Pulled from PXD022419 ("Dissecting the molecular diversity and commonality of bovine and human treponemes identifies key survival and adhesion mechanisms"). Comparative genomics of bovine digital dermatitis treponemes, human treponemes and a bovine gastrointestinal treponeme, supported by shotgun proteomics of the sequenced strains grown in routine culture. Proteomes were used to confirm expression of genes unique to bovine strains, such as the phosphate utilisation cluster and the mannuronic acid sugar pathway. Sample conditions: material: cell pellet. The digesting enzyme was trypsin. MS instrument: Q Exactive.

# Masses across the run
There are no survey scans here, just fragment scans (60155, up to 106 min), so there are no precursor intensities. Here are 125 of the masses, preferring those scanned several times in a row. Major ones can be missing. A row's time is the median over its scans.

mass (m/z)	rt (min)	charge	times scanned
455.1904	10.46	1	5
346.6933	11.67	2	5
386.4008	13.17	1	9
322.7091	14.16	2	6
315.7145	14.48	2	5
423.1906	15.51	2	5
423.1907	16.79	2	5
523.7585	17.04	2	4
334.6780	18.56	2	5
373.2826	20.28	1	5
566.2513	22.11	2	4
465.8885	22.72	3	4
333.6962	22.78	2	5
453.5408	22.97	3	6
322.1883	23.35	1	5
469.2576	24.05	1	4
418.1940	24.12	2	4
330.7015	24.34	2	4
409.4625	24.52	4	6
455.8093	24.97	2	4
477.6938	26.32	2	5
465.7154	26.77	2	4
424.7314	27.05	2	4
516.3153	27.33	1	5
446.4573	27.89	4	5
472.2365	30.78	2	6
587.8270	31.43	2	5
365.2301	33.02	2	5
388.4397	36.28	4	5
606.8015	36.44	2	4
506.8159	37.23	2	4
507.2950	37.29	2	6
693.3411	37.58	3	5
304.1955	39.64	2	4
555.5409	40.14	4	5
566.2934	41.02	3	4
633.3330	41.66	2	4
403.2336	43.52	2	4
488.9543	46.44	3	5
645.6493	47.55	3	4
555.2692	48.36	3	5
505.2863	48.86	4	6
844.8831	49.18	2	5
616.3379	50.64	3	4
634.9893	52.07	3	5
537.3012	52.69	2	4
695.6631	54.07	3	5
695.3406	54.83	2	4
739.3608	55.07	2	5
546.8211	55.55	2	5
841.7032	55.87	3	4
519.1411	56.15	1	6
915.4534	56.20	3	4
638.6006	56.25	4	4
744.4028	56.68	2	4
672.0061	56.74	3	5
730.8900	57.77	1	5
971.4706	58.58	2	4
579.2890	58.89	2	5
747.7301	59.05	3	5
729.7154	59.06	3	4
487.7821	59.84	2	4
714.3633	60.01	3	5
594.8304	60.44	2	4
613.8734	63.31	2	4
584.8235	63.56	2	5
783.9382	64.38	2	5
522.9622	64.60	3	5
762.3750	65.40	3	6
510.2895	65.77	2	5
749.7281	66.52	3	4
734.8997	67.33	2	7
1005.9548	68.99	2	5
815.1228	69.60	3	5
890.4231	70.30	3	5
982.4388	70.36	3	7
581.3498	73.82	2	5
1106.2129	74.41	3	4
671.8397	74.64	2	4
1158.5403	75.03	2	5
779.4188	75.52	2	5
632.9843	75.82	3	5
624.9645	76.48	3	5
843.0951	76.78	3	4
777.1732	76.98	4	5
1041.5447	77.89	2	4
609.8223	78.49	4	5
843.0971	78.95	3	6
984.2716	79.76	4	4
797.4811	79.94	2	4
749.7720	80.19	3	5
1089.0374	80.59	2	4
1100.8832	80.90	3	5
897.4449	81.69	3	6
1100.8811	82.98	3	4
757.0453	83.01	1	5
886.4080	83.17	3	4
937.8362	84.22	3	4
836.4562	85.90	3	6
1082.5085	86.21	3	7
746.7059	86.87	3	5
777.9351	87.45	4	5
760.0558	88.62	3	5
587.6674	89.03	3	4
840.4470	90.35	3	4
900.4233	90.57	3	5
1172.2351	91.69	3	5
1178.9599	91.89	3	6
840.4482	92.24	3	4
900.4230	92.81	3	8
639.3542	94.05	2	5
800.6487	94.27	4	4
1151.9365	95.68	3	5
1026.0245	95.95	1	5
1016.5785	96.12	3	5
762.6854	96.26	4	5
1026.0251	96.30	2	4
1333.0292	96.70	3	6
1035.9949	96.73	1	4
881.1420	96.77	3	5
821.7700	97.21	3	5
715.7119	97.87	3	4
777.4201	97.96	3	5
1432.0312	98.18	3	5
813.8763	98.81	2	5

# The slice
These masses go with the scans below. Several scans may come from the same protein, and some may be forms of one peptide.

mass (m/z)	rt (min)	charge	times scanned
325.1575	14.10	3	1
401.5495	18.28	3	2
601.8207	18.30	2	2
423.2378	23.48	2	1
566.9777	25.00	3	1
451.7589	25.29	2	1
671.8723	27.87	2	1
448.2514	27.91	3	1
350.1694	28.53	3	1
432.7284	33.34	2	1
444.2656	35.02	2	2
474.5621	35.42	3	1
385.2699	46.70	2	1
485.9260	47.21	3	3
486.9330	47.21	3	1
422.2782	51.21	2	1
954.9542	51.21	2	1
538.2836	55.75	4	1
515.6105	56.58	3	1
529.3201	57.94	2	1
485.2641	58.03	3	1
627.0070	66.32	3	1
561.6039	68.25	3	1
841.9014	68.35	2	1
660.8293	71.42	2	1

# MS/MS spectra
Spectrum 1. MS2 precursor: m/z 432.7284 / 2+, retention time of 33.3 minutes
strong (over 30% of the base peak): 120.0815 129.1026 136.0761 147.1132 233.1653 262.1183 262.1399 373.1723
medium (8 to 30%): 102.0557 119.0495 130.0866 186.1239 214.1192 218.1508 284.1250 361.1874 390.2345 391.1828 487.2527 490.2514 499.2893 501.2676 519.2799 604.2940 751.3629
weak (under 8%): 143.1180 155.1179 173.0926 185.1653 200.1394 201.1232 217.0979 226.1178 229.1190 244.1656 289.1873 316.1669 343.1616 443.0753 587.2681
Annotation:
120.0815	immonium F
129.1026	y1-H2O
147.1132	y1
373.1723	y3-H2O
233.1653	a2
262.1399	y2
262.1183	internal-FN
186.1239	internal-NV-CO
130.0866	y1-NH3
604.2940	y5
391.1828	y3
751.3629	y6
490.2514	y4
214.1192	internal-NV
102.0557	immonium E
361.1874	internal-FNV
587.2681	y5-NH3
229.1190	internal-VE
343.1616	internal-NVE
201.1232	internal-VE-CO
Peptide: IFNVEDK
Certainty: almost certain, 99%
Protein: Putative ABC transporter substrate-binding protein (TPHV1_330010, A0A0B7GXV5, Treponema phagedenis)
Probable second peptide in the scan: KAVEAYIETAAK (3+, m/z 431.91): b2 200.1394, y2 218.1508, y3 289.1873, y4 390.2345, b5 499.2893, y5 519.2799

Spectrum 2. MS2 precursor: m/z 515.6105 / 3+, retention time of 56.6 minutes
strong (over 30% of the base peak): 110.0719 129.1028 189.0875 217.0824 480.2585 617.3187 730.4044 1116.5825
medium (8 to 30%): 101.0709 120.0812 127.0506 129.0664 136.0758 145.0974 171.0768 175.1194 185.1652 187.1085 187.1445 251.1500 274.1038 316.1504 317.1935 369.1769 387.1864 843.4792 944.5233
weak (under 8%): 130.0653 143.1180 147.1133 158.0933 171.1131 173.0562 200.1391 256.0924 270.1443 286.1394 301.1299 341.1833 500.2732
Annotation:
617.3187	y5
217.0824	b2
730.4044	y6
1116.5825	y10
480.2585	y4
110.0719	immonium H
189.0875	a2
944.5233	y8
274.1038	internal-GDT
175.1194	y1
317.1935	y3
843.4792	y7
316.1504	b3
387.1864	internal-IGDT
251.1500	internal-LH
136.0758	immonium Y
256.0924	internal-GDT-H2O
171.1131	internal-IG
301.1299	internal-HY
158.0933	y1-NH3
173.0562	internal-GD
286.1394	internal-IGD
143.1180	internal-IG-CO
Peptide: TDVIGDTILHYAAR
Certainty: almost certain, 99%
Protein: Ankyrin repeat protein (TPHV1_60111, A0A0B7GX74, Treponema phagedenis)

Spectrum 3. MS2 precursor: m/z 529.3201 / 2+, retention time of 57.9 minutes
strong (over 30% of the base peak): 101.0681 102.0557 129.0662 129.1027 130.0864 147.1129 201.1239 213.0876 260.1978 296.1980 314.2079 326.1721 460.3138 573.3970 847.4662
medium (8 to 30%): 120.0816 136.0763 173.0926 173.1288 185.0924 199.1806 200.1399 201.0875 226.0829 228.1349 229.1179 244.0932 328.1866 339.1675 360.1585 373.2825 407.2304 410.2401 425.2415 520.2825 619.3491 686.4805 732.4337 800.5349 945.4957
Annotation:
260.1978	y2
460.3138	y4
147.1129	y1
102.0557	immonium E
129.0662	b2
129.1027	y1-H2O
573.3970	y5
296.1980	internal-LIS-H2O
130.0864	y1-NH3
314.2079	internal-LIS
373.2825	y3
800.5349	y7
686.4805	y6
Peptide: GAENLISILK
Certainty: almost certain, 99%
Protein: Putative ABC transporter substrate-binding protein (TPHV1_330010, A0A0B7GXV5, Treponema phagedenis)
Probable second peptide in the scan: IPDIVMELK (2+, m/z 529.30): b3 326.1721, y4 520.2825, y5 619.3491, y6 732.4337, y7 847.4662

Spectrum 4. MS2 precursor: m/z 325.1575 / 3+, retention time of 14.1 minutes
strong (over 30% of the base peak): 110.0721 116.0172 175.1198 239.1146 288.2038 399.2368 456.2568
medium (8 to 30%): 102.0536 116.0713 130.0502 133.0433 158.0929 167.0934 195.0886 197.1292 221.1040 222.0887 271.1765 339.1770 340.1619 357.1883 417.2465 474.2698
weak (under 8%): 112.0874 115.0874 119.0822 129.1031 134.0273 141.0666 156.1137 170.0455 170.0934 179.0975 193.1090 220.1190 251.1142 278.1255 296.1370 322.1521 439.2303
Annotation: no ion series assigned
Peptide: no confident match

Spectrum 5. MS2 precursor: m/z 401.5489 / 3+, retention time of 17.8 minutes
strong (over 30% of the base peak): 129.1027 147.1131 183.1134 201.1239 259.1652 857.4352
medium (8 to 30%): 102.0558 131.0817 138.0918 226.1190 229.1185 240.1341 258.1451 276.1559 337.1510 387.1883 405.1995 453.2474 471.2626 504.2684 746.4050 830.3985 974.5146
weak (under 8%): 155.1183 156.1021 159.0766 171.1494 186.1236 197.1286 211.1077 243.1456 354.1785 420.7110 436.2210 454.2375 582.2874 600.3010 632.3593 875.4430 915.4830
Annotation:
129.1027	y1-H2O
201.1239	a2
147.1131	y1
857.4352	y7-H2O
102.0558	a1
746.4050	y6
387.1883	y3-H2O
258.1451	y2-H2O
276.1559	y2
229.1185	b2
504.2684	y4
405.1995	y3
974.5146	y8
875.4430	y7
632.3593	y5
211.1077	b2-H2O
243.1456	internal-NK
Peptide: EVVENKVEEK
Certainty: almost certain, 99%
Protein: Putative ABC transporter substrate-binding protein (TPHV1_330010, A0A0B7GXV5, Treponema phagedenis)

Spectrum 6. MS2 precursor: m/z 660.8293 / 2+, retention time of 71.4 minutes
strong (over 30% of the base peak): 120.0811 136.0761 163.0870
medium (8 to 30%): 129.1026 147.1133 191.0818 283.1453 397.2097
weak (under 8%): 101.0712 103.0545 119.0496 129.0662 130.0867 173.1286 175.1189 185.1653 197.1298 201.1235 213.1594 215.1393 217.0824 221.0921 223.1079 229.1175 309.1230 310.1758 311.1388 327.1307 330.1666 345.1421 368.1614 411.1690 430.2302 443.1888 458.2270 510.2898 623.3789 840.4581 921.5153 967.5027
Annotation: no ion series assigned
Peptide: no reliable match

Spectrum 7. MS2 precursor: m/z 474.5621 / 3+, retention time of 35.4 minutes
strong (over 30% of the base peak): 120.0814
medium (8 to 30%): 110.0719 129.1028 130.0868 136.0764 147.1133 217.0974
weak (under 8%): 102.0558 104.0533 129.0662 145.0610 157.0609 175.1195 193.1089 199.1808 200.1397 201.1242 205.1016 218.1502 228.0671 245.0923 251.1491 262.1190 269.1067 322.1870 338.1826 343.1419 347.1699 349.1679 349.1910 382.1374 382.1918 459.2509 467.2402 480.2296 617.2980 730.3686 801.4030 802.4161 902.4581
Annotation:
120.0814	immonium F
129.1028	y1-H2O
110.0719	immonium H
147.1133	y1
130.0868	y1-NH3
480.2296	y4
617.2980	y5
245.0923	b2-NH3
218.1502	y2
382.1918	internal-LHM
269.1067	internal-HM
262.1190	b2
349.1910	y3
730.3686	y6
201.1242	y2-NH3
200.1397	y2-H2O
104.0533	immonium M
145.0610	internal-SG
801.4030	y7
322.1870	internal-ALH
251.1491	internal-LH
902.4581	y8
Peptide: FNSGNTALHMMAK
Certainty: almost certain, 99%
Protein: Ankyrin repeat protein (TPHV1_60111, A0A0B7GX74, Treponema phagedenis)

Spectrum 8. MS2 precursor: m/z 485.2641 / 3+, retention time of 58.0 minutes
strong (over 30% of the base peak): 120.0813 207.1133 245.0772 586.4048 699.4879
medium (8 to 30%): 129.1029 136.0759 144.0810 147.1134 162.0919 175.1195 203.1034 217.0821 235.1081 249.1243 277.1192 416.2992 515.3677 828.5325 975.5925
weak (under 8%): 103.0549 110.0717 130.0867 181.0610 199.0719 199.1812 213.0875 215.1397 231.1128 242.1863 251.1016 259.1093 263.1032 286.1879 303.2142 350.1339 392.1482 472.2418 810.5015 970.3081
Annotation:
207.1133	a2
120.0813	immonium F
586.4048	y5
699.4879	y6
245.0772	internal-DE
828.5325	y7
175.1195	y1
515.3677	y4
217.0821	internal-DE-CO
277.1192	internal-EF
249.1243	internal-EF-CO
235.1081	b2
975.5925	y8
416.2992	y3
392.1482	internal-FDE
303.2142	y2
286.1879	y2-NH3
263.1032	internal-FD
242.1863	internal-LK
259.1093	internal-EF-H2O
350.1339	b3
Peptide: SFDEFEIAVLKR
Certainty: almost certain, 99%
Protein: Ankyrin repeat protein (TPHV1_60111, A0A0B7GX74, Treponema phagedenis)

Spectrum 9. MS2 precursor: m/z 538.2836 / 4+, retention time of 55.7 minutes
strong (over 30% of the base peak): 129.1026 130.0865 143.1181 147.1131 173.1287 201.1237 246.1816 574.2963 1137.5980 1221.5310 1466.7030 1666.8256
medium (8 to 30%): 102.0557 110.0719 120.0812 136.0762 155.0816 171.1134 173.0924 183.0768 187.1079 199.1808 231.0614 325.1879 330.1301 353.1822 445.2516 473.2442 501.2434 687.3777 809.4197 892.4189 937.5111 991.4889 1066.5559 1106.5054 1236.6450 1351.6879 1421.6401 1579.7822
Annotation:
173.1287	internal-LS-CO
1466.7030	y12
1137.5980	y9
129.1026	y1-H2O
147.1131	y1
246.1816	y2
143.1181	internal-GL-CO
201.1237	internal-LS
1666.8256	y14
130.0865	y1-NH3
1236.6450	y10
183.0768	b2-H2O
1351.6879	y11
173.0924	a2
809.4197	y6
102.0557	a1
1066.5559	y8
353.1822	b4-H2O
1579.7822	y13
937.5111	y7
231.0614	internal-DD
136.0762	immonium Y
171.1134	internal-GL
330.1301	internal-DDV
Peptide: EAGLLSIDDVAEKYREDVK
Certainty: almost certain, 99%
Protein: Putative ABC transporter substrate-binding protein (TPHV1_330010, A0A0B7GXV5, Treponema phagedenis)

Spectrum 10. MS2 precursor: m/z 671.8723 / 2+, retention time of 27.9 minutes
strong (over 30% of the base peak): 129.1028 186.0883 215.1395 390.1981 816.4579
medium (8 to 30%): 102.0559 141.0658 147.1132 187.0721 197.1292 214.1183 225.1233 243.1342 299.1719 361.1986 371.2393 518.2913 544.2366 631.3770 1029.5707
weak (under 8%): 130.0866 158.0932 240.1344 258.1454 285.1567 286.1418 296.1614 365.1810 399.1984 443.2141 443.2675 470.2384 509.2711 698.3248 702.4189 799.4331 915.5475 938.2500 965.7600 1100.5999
Annotation:
215.1395	a2
186.0883	internal-AN
129.1028	y1-H2O
816.4579	y7
390.1981	y3
518.2913	y4
243.1342	b2
147.1132	y1
102.0559	a1
214.1183	internal-NV
225.1233	b2-H2O
631.3770	y5
1029.5707	y9
299.1719	internal-LAN
258.1454	y2-H2O
285.1567	internal-ANV
158.0932	internal-AN-CO
296.1614	b3-H2O
702.4189	y6
1100.5999	y10
399.1984	internal-ANVN
509.2711	b5-H2O
799.4331	y7-NH3
130.0866	y1-NH3
Peptide: ELANVNAIKNEK
Certainty: almost certain, 99%
Protein: Putative ABC transporter substrate-binding protein (TPHV1_330010, A0A0B7GXV5, Treponema phagedenis)

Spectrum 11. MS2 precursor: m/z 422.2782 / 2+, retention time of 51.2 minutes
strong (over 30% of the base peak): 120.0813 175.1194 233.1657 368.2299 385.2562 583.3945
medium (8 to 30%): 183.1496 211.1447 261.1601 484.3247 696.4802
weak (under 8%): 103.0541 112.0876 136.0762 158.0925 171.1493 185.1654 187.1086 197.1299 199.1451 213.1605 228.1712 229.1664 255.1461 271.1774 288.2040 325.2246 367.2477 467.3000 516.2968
Annotation:
120.0813	immonium F
583.3945	y5
233.1657	a2
368.2299	y3-NH3
385.2562	y3
175.1194	y1
484.3247	y4
261.1601	b2
696.4802	y6
211.1447	internal-PL
183.1496	internal-PL-CO
271.1774	y2-NH3
171.1493	internal-VV-CO
467.3000	y4-NH3
158.0925	y1-NH3
185.1654	internal-IV-CO
199.1451	internal-VV
213.1605	internal-IV
288.2040	y2
112.0876	immonium R-NH3
197.1299	internal-VP
367.2477	y3-H2O
Peptide: FIVVPLR
Certainty: almost certain, 99%
Protein: Putative ABC transporter substrate-binding protein (TPHV1_330010, A0A0B7GXV5, Treponema phagedenis)

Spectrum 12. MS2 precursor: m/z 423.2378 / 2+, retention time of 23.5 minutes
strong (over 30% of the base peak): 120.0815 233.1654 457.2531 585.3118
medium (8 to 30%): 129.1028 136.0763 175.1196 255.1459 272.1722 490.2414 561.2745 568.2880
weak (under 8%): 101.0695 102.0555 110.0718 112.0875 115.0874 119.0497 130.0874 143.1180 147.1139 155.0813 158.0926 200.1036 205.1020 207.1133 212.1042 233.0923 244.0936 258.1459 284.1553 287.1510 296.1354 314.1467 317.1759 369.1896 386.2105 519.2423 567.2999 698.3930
Annotation:
120.0815	immonium F
585.3118	y5
233.1654	a2
457.2531	y4
255.1459	y2-NH3
175.1196	y1
568.2880	y5-NH3
272.1722	y2
369.1896	y3-NH3
698.3930	y6
101.0695	immonium Q
158.0926	y1-NH3
212.1042	internal-NP
112.0875	immonium R-NH3
200.1036	internal-QA
314.1467	internal-QAN
Peptide: FIQANPR
Certainty: almost certain, 99%
Protein: Outer membrane protein assembly factor BamD (bamD, A0A0B7GQF7, Treponema phagedenis)

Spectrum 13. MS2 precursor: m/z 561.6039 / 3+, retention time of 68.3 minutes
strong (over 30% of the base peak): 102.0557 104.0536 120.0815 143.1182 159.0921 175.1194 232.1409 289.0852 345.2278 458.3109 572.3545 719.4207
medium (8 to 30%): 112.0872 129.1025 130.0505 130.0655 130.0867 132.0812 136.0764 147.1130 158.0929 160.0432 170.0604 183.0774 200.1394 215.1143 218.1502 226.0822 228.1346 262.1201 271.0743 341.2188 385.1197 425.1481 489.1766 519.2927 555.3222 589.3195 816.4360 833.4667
Annotation:
102.0557	immonium E
159.0921	immonium W
147.1130	y1
129.1025	y1-H2O
218.1502	y2
200.1394	y2-H2O
136.0764	immonium Y
130.0867	y1-NH3
589.3195	y5
Peptide: WSSYDAAEALLEEAK
Certainty: about even, 60%
Not ruled out: other, about even, 40%
Protein: Ankyrin repeat protein (TPHV1_60111, A0A0B7GX74, Treponema phagedenis), if the peptide is right

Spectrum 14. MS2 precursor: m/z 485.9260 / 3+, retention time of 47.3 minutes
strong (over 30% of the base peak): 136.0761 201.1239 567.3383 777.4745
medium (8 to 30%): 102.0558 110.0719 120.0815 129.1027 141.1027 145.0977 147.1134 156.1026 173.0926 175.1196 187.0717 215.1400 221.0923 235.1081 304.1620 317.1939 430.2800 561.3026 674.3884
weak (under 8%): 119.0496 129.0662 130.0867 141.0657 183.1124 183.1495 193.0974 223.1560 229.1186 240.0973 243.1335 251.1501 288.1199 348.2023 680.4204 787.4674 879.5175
Annotation:
201.1239	a2
136.0761	immonium Y
777.4745	y7
567.3383	y5
110.0719	immonium H
175.1196	y1
430.2800	y4
221.0923	internal-YG
102.0558	immonium E
187.0717	internal-GE
317.1939	y3
680.4204	y6
193.0974	internal-YG-CO
348.2023	internal-PLH
223.1560	internal-LH-CO
288.1199	internal-GET
229.1186	b2
251.1501	internal-LH
Peptide: DIYGETPLHIAAR
Certainty: almost certain, 99%
Protein: Ankyrin repeat protein (TPHV1_60111, A0A0B7GX74, Treponema phagedenis)

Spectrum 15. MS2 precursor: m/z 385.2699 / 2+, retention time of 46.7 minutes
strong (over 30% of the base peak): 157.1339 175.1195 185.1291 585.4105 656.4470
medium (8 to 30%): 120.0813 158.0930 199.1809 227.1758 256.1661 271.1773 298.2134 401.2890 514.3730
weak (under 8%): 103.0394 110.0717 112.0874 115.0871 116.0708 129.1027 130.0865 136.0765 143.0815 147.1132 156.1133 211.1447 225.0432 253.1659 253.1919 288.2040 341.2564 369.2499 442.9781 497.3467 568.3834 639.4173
Annotation:
656.4470	y6
585.4105	y5
157.1339	a2
185.1291	b2
175.1195	y1
256.1661	b3
514.3730	y4
271.1773	y2-NH3
401.2890	y3
298.2134	internal-ALL
227.1758	internal-LL
199.1809	internal-LL-CO
158.0930	y1-NH3
369.2499	b4
288.2040	y2
115.0871	internal-AA-CO
112.0874	immonium R-NH3
568.3834	y5-NH3
143.0815	internal-AA
639.4173	y6-NH3
341.2564	a4
497.3467	y4-NH3
Peptide: IAALLLR
Certainty: almost certain, 98%
Protein: Ankyrin repeat protein (TPHV1_60111, A0A0B7GX74, Treponema phagedenis)

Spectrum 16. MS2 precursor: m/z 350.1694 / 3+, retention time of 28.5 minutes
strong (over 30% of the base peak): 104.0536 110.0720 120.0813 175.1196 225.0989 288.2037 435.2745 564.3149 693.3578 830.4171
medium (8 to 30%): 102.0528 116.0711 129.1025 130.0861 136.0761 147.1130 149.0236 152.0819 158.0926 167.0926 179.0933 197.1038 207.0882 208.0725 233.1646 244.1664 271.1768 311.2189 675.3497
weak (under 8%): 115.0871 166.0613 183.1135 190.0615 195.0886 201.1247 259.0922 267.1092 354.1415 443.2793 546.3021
Annotation:
693.3578	y5
175.1196	y1
110.0720	immonium H
225.0989	internal-SH
120.0813	immonium F
104.0536	immonium M
830.4171	y6
288.2037	y2
435.2745	y3
564.3149	y4
207.0882	internal-SH-H2O
197.1038	internal-SH-CO
271.1768	y2-NH3
675.3497	y5-H2O
158.0926	y1-NH3
546.3021	y4-H2O
259.0922	internal-EE
354.1415	internal-SHE
267.1092	internal-HE
Peptide: MSHEEFLR
Certainty: almost certain, 99%
Protein: Outer membrane protein assembly factor BamD (bamD, A0A0B7GQF7, Treponema phagedenis)

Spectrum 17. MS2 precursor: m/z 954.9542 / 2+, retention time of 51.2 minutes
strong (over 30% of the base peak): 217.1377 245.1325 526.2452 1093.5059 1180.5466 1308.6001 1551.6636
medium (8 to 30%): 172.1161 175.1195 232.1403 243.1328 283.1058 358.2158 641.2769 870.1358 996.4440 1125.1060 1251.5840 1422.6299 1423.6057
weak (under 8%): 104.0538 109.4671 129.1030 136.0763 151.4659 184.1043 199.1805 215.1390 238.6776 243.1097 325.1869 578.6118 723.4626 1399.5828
Annotation:
1093.5059	y9
217.1377	a2
245.1325	b2
526.2452	y4
1180.5466	y10
1551.6636	y14
1308.6001	y12
1422.6299	y13
641.2769	y5
175.1195	y1
358.2158	b3
1251.5840	y11
996.4440	y8
232.1403	y2
243.1328	internal-LE
215.1390	internal-LE-CO
104.0538	immonium M
136.0763	immonium Y
325.1869	internal-PVQ
243.1097	internal-NGA
Peptide: MLLENGASPVQQDMYGR
Certainty: almost certain, 99%
Protein: Ankyrin repeat protein (TPHV1_60111, A0A0B7GX74, Treponema phagedenis)

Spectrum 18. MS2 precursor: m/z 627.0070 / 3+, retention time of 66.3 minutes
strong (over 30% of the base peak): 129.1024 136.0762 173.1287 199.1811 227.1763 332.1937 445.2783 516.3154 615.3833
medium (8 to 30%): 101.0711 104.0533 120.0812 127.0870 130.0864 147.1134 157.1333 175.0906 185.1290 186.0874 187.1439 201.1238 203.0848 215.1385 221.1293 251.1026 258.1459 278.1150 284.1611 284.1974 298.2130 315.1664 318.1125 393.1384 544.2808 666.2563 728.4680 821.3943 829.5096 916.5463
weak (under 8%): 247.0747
Annotation:
199.1811	a2
615.3833	y6
332.1937	y3
227.1763	b2
516.3154	y5
136.0762	immonium Y
129.1024	y1-H2O
445.2783	y4
916.5463	y9
318.1125	internal-AMD
147.1134	y1
298.2130	b3
728.4680	y7
315.1664	y3-NH3
258.1459	y2-NH3
186.0874	internal-NA
185.1290	internal-IA
130.0864	y1-NH3
101.0711	immonium Q
278.1150	internal-YN
829.5096	y8
175.0906	internal-AM-CO
187.1439	internal-TL-CO
284.1974	internal-LVA
544.2808	b5
104.0533	immonium M
203.0848	internal-AM
393.1384	internal-DYN
821.3943	b7
157.1333	internal-IA-CO
215.1385	internal-TL
247.0747	internal-MD
Peptide: IIAMDYNAASTLVALGQK
Certainty: almost certain, 99%
Protein: Putative ABC transporter substrate-binding protein (TPHV1_330010, A0A0B7GXV5, Treponema phagedenis)

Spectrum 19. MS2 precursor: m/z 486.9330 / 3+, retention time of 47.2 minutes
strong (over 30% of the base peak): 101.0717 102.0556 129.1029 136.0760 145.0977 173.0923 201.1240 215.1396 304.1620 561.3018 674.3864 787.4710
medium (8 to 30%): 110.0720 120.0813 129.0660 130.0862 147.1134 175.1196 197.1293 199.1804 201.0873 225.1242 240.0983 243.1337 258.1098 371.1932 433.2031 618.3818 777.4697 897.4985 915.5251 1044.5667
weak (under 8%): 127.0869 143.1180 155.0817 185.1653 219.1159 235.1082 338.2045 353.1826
Annotation:
145.0977	a2
215.1396	internal-EL-CO
674.3864	y5
787.4710	y6
173.0923	b2
561.3018	y4
101.0717	immonium Q
102.0556	immonium E
304.1620	y2
915.5251	y7
175.1196	y1
1044.5667	y8
243.1337	internal-EL
201.0873	internal-AE
371.1932	internal-LEQ
258.1098	internal-EQ
225.1242	internal-EL-H2O
240.0983	internal-EQ-H2O
433.2031	y3
353.1826	internal-LEQ-H2O
155.0817	b2-H2O
Peptide: TAELEQLLKEER
Certainty: almost certain, 99%
Protein: Outer membrane protein assembly factor BamD (bamD, A0A0B7GQF7, Treponema phagedenis)

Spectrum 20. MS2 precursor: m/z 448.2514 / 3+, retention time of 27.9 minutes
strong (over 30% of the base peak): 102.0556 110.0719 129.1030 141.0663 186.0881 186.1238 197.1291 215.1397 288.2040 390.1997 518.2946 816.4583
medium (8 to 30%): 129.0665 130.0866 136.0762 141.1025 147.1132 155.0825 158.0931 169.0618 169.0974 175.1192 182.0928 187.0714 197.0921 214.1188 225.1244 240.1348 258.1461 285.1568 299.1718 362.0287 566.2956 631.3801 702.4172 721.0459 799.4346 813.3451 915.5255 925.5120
The same neutral mass as scan 10, in a different charge state and at about the same time. Shared peaks include that scan's y1, y3, y4, y5, y6 and y7.
Annotation:
816.4583	y7
129.1030	y1-H2O
215.1397	a2
518.2946	y4
390.1997	y3
102.0556	a1
702.4172	y6
631.3801	y5
147.1132	y1
799.4346	y7-NH3
299.1718	internal-LAN
130.0866	y1-NH3
225.1244	b2-H2O
258.1461	y2-H2O
285.1568	internal-ANV
915.5255	y8
Peptide: ELANVNAIKNEK
Certainty: almost certain, 99%
Protein: Putative ABC transporter substrate-binding protein (TPHV1_330010, A0A0B7GXV5, Treponema phagedenis)

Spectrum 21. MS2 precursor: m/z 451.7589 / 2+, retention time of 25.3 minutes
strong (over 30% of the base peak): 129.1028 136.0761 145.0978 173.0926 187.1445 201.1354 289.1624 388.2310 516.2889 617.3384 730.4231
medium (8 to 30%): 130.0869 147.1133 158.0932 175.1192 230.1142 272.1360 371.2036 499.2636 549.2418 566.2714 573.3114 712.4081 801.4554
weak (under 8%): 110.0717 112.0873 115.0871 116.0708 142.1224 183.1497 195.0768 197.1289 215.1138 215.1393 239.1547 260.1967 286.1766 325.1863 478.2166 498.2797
Annotation:
145.0978	a2
617.3384	y6
730.4231	y7
173.0926	b2
289.1624	y3
516.2889	y5
388.2310	y4
187.1445	internal-LT-CO
175.1192	y1
158.0932	y1-NH3
230.1142	internal-TQ
371.2036	y4-NH3
272.1360	y3-NH3
499.2636	y5-NH3
712.4081	y7-H2O
801.4554	y8
215.1393	internal-LT
286.1766	b3
197.1289	internal-LT-H2O
112.0873	immonium R-NH3
215.1138	y2-NH3
Peptide: TALTQVGGR
Certainty: almost certain, 99%
Protein: Ankyrin repeat protein (TPHV1_60111, A0A0B7GX74, Treponema phagedenis)

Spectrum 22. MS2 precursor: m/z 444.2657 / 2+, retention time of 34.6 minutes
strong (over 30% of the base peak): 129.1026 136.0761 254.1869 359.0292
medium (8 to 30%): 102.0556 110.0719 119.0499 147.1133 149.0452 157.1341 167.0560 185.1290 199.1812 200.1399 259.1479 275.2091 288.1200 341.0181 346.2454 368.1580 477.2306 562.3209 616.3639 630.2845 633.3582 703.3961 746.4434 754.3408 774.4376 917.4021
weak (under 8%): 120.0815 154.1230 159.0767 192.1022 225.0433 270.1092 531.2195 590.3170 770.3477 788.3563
Annotation:
129.1026	y1-H2O
157.1341	a2
774.4376	y7
185.1290	b2
147.1133	y1
703.3961	y6
477.2306	y4
590.3170	y5
Peptide: IALIDQSK
Certainty: highly likely, 90%
Protein: Outer membrane protein assembly factor BamD (bamD, A0A0B7GQF7, Treponema phagedenis)
Probable second peptide in the scan: YTEHVSAEILASEAKK (4+, m/z 444.74): y2 275.2091, y3 346.2454, b4 531.2195, y5 562.3209, y6 633.3582, y7 746.4434, b7 788.3563, b8 917.4021

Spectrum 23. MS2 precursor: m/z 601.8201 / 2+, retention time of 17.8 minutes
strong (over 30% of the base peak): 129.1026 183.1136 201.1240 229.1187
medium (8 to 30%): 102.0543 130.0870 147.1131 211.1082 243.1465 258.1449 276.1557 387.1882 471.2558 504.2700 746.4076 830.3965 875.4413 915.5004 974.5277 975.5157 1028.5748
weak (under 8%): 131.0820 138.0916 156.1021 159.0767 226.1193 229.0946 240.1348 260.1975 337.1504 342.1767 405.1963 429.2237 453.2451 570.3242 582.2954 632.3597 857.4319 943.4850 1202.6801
Same neutral mass as scan 5, at another charge and at about the same time. Recurring here: scan 5's y1, y2, y3, y4, y5, y6, y7 and y8.
Annotation:
201.1240	a2
129.1026	y1-H2O
229.1187	b2
147.1131	y1
974.5277	y8
130.0870	y1-NH3
875.4413	y7
102.0543	a1
258.1449	y2-H2O
504.2700	y4
746.4076	y6
471.2558	internal-VENK
387.1882	y3-H2O
243.1465	internal-NK
276.1557	y2
211.1082	b2-H2O
405.1963	y3
632.3597	y5
429.2237	y7-H2O++
857.4319	y7-H2O
Peptide: EVVENKVEEK
Certainty: almost certain, 99%
Protein: Putative ABC transporter substrate-binding protein (TPHV1_330010, A0A0B7GXV5, Treponema phagedenis)

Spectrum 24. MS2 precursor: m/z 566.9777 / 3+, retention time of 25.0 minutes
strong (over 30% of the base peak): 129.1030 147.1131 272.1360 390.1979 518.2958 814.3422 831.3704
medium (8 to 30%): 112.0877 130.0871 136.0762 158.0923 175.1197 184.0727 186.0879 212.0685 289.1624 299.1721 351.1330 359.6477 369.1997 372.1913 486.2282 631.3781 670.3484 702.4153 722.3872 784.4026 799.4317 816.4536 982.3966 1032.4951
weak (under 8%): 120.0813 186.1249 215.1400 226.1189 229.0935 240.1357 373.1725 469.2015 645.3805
Relative to scan 20, the neutral mass is about 356.18 Da heavier. Shared peaks include scan 20's y1, y3, y4, y5, y6 and y7.
Annotation:
129.1030	y1-H2O
518.2958	y4
390.1979	y3
147.1131	y1
130.0871	y1-NH3
816.4536	y7
702.4153	y6
486.2282	b4
299.1721	internal-LAN
799.4317	y7-NH3
670.3484	b6
631.3781	y5
784.4026	b7
212.0685	b2-NH3
372.1913	y3-H2O
229.0935	b2
469.2015	b4-NH3
373.1725	y3-NH3
Peptide: NNKELANVNAIKNEK
Certainty: almost certain, 99%
Protein: Putative ABC transporter substrate-binding protein (TPHV1_330010, A0A0B7GXV5, Treponema phagedenis)

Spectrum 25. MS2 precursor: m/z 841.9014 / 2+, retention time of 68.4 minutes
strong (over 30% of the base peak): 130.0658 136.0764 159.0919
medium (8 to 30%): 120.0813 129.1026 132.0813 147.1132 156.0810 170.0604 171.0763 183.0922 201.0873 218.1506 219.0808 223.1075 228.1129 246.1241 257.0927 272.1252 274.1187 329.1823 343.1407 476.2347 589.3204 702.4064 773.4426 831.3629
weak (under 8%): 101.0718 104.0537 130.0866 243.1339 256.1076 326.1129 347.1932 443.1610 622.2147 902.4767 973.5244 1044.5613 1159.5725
Annotation:
159.0919	immonium W
136.0764	immonium Y
129.1026	y1-H2O
589.3204	y5
218.1506	y2
476.2347	y4
343.1407	b3-H2O
147.1132	y1
274.1187	b2
272.1252	internal-AAE
246.1241	a2
329.1823	y3-H2O
702.4064	y6
773.4426	y7
201.0873	internal-AE
130.0866	y1-NH3
347.1932	y3
1044.5613	y10
902.4767	y8
973.5244	y9
256.1076	b2-H2O
1159.5725	y11
243.1339	internal-LE
Peptide: WSSYDAAEALLEEAK
Certainty: almost certain, 99%
Protein: Ankyrin repeat protein (TPHV1_60111, A0A0B7GX74, Treponema phagedenis)

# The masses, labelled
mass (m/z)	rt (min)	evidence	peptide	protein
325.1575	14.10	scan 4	unknown	-
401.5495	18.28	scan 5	EVVENKVEEK	Putative ABC transporter substrate-binding protein (A0A0B7GXV5)
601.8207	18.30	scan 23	EVVENKVEEK	Putative ABC transporter substrate-binding protein (A0A0B7GXV5)
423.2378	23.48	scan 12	FIQANPR	bamD
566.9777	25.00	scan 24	NNKELANVNAIKNEK	Putative ABC transporter substrate-binding protein (A0A0B7GXV5)
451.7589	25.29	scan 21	TALTQVGGR	Ankyrin repeat protein (A0A0B7GX74)
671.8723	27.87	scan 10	ELANVNAIKNEK	Putative ABC transporter substrate-binding protein (A0A0B7GXV5)
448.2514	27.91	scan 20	ELANVNAIKNEK	Putative ABC transporter substrate-binding protein (A0A0B7GXV5)
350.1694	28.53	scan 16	MSHEEFLR	bamD
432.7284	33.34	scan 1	IFNVEDK	Putative ABC transporter substrate-binding protein (A0A0B7GXV5)
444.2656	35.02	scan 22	IALIDQSK	bamD
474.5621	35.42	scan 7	FNSGNTALHMMAK	Ankyrin repeat protein (A0A0B7GX74)
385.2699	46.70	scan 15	IAALLLR	Ankyrin repeat protein (A0A0B7GX74)
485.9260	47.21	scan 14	DIYGETPLHIAAR	Ankyrin repeat protein (A0A0B7GX74)
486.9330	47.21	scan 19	TAELEQLLKEER	bamD
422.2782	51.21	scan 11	FIVVPLR	Putative ABC transporter substrate-binding protein (A0A0B7GXV5)
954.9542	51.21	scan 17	MLLENGASPVQQDMYGR	Ankyrin repeat protein (A0A0B7GX74)
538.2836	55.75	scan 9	EAGLLSIDDVAEKYREDVK	Putative ABC transporter substrate-binding protein (A0A0B7GXV5)
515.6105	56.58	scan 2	TDVIGDTILHYAAR	Ankyrin repeat protein (A0A0B7GX74)
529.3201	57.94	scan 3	GAENLISILK	Putative ABC transporter substrate-binding protein (A0A0B7GXV5)
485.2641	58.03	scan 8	SFDEFEIAVLKR	Ankyrin repeat protein (A0A0B7GX74)
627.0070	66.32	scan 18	IIAMDYNAASTLVALGQK	Putative ABC transporter substrate-binding protein (A0A0B7GXV5)
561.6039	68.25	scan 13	WSSYDAAEALLEEAK (uncertain)	Ankyrin repeat protein (A0A0B7GX74), if the peptide is right
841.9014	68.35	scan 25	WSSYDAAEALLEEAK	Ankyrin repeat protein (A0A0B7GX74)
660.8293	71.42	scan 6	unknown	-

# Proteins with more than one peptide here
- Scans 1, 3, 5, 9, 10, 11, 18, 20, 23 and 24: 8 peptides of Putative ABC transporter substrate-binding protein (TPHV1_330010, A0A0B7GXV5, Treponema phagedenis). These scans cover residues 35-44, 81-98, 106-124, 203-209 and 302-333 of its 354 residues.
- Scans 2, 7, 8, 14, 15, 17, 21 and 25: 8 peptides of Ankyrin repeat protein (TPHV1_60111, A0A0B7GX74, Treponema phagedenis). These scans cover residues 244-250, 259-270, 276-288, 376-388, 550-558, 655-669, 734-750 and 905-918 of its 963 residues. Scan 13 may belong here too.
- Scans 12, 16, 19 and 22: 4 peptides of Outer membrane protein assembly factor BamD (bamD, A0A0B7GQF7, Treponema phagedenis). These scans cover residues 81-87, 172-179, 190-197 and 229-240 of its 318 residues.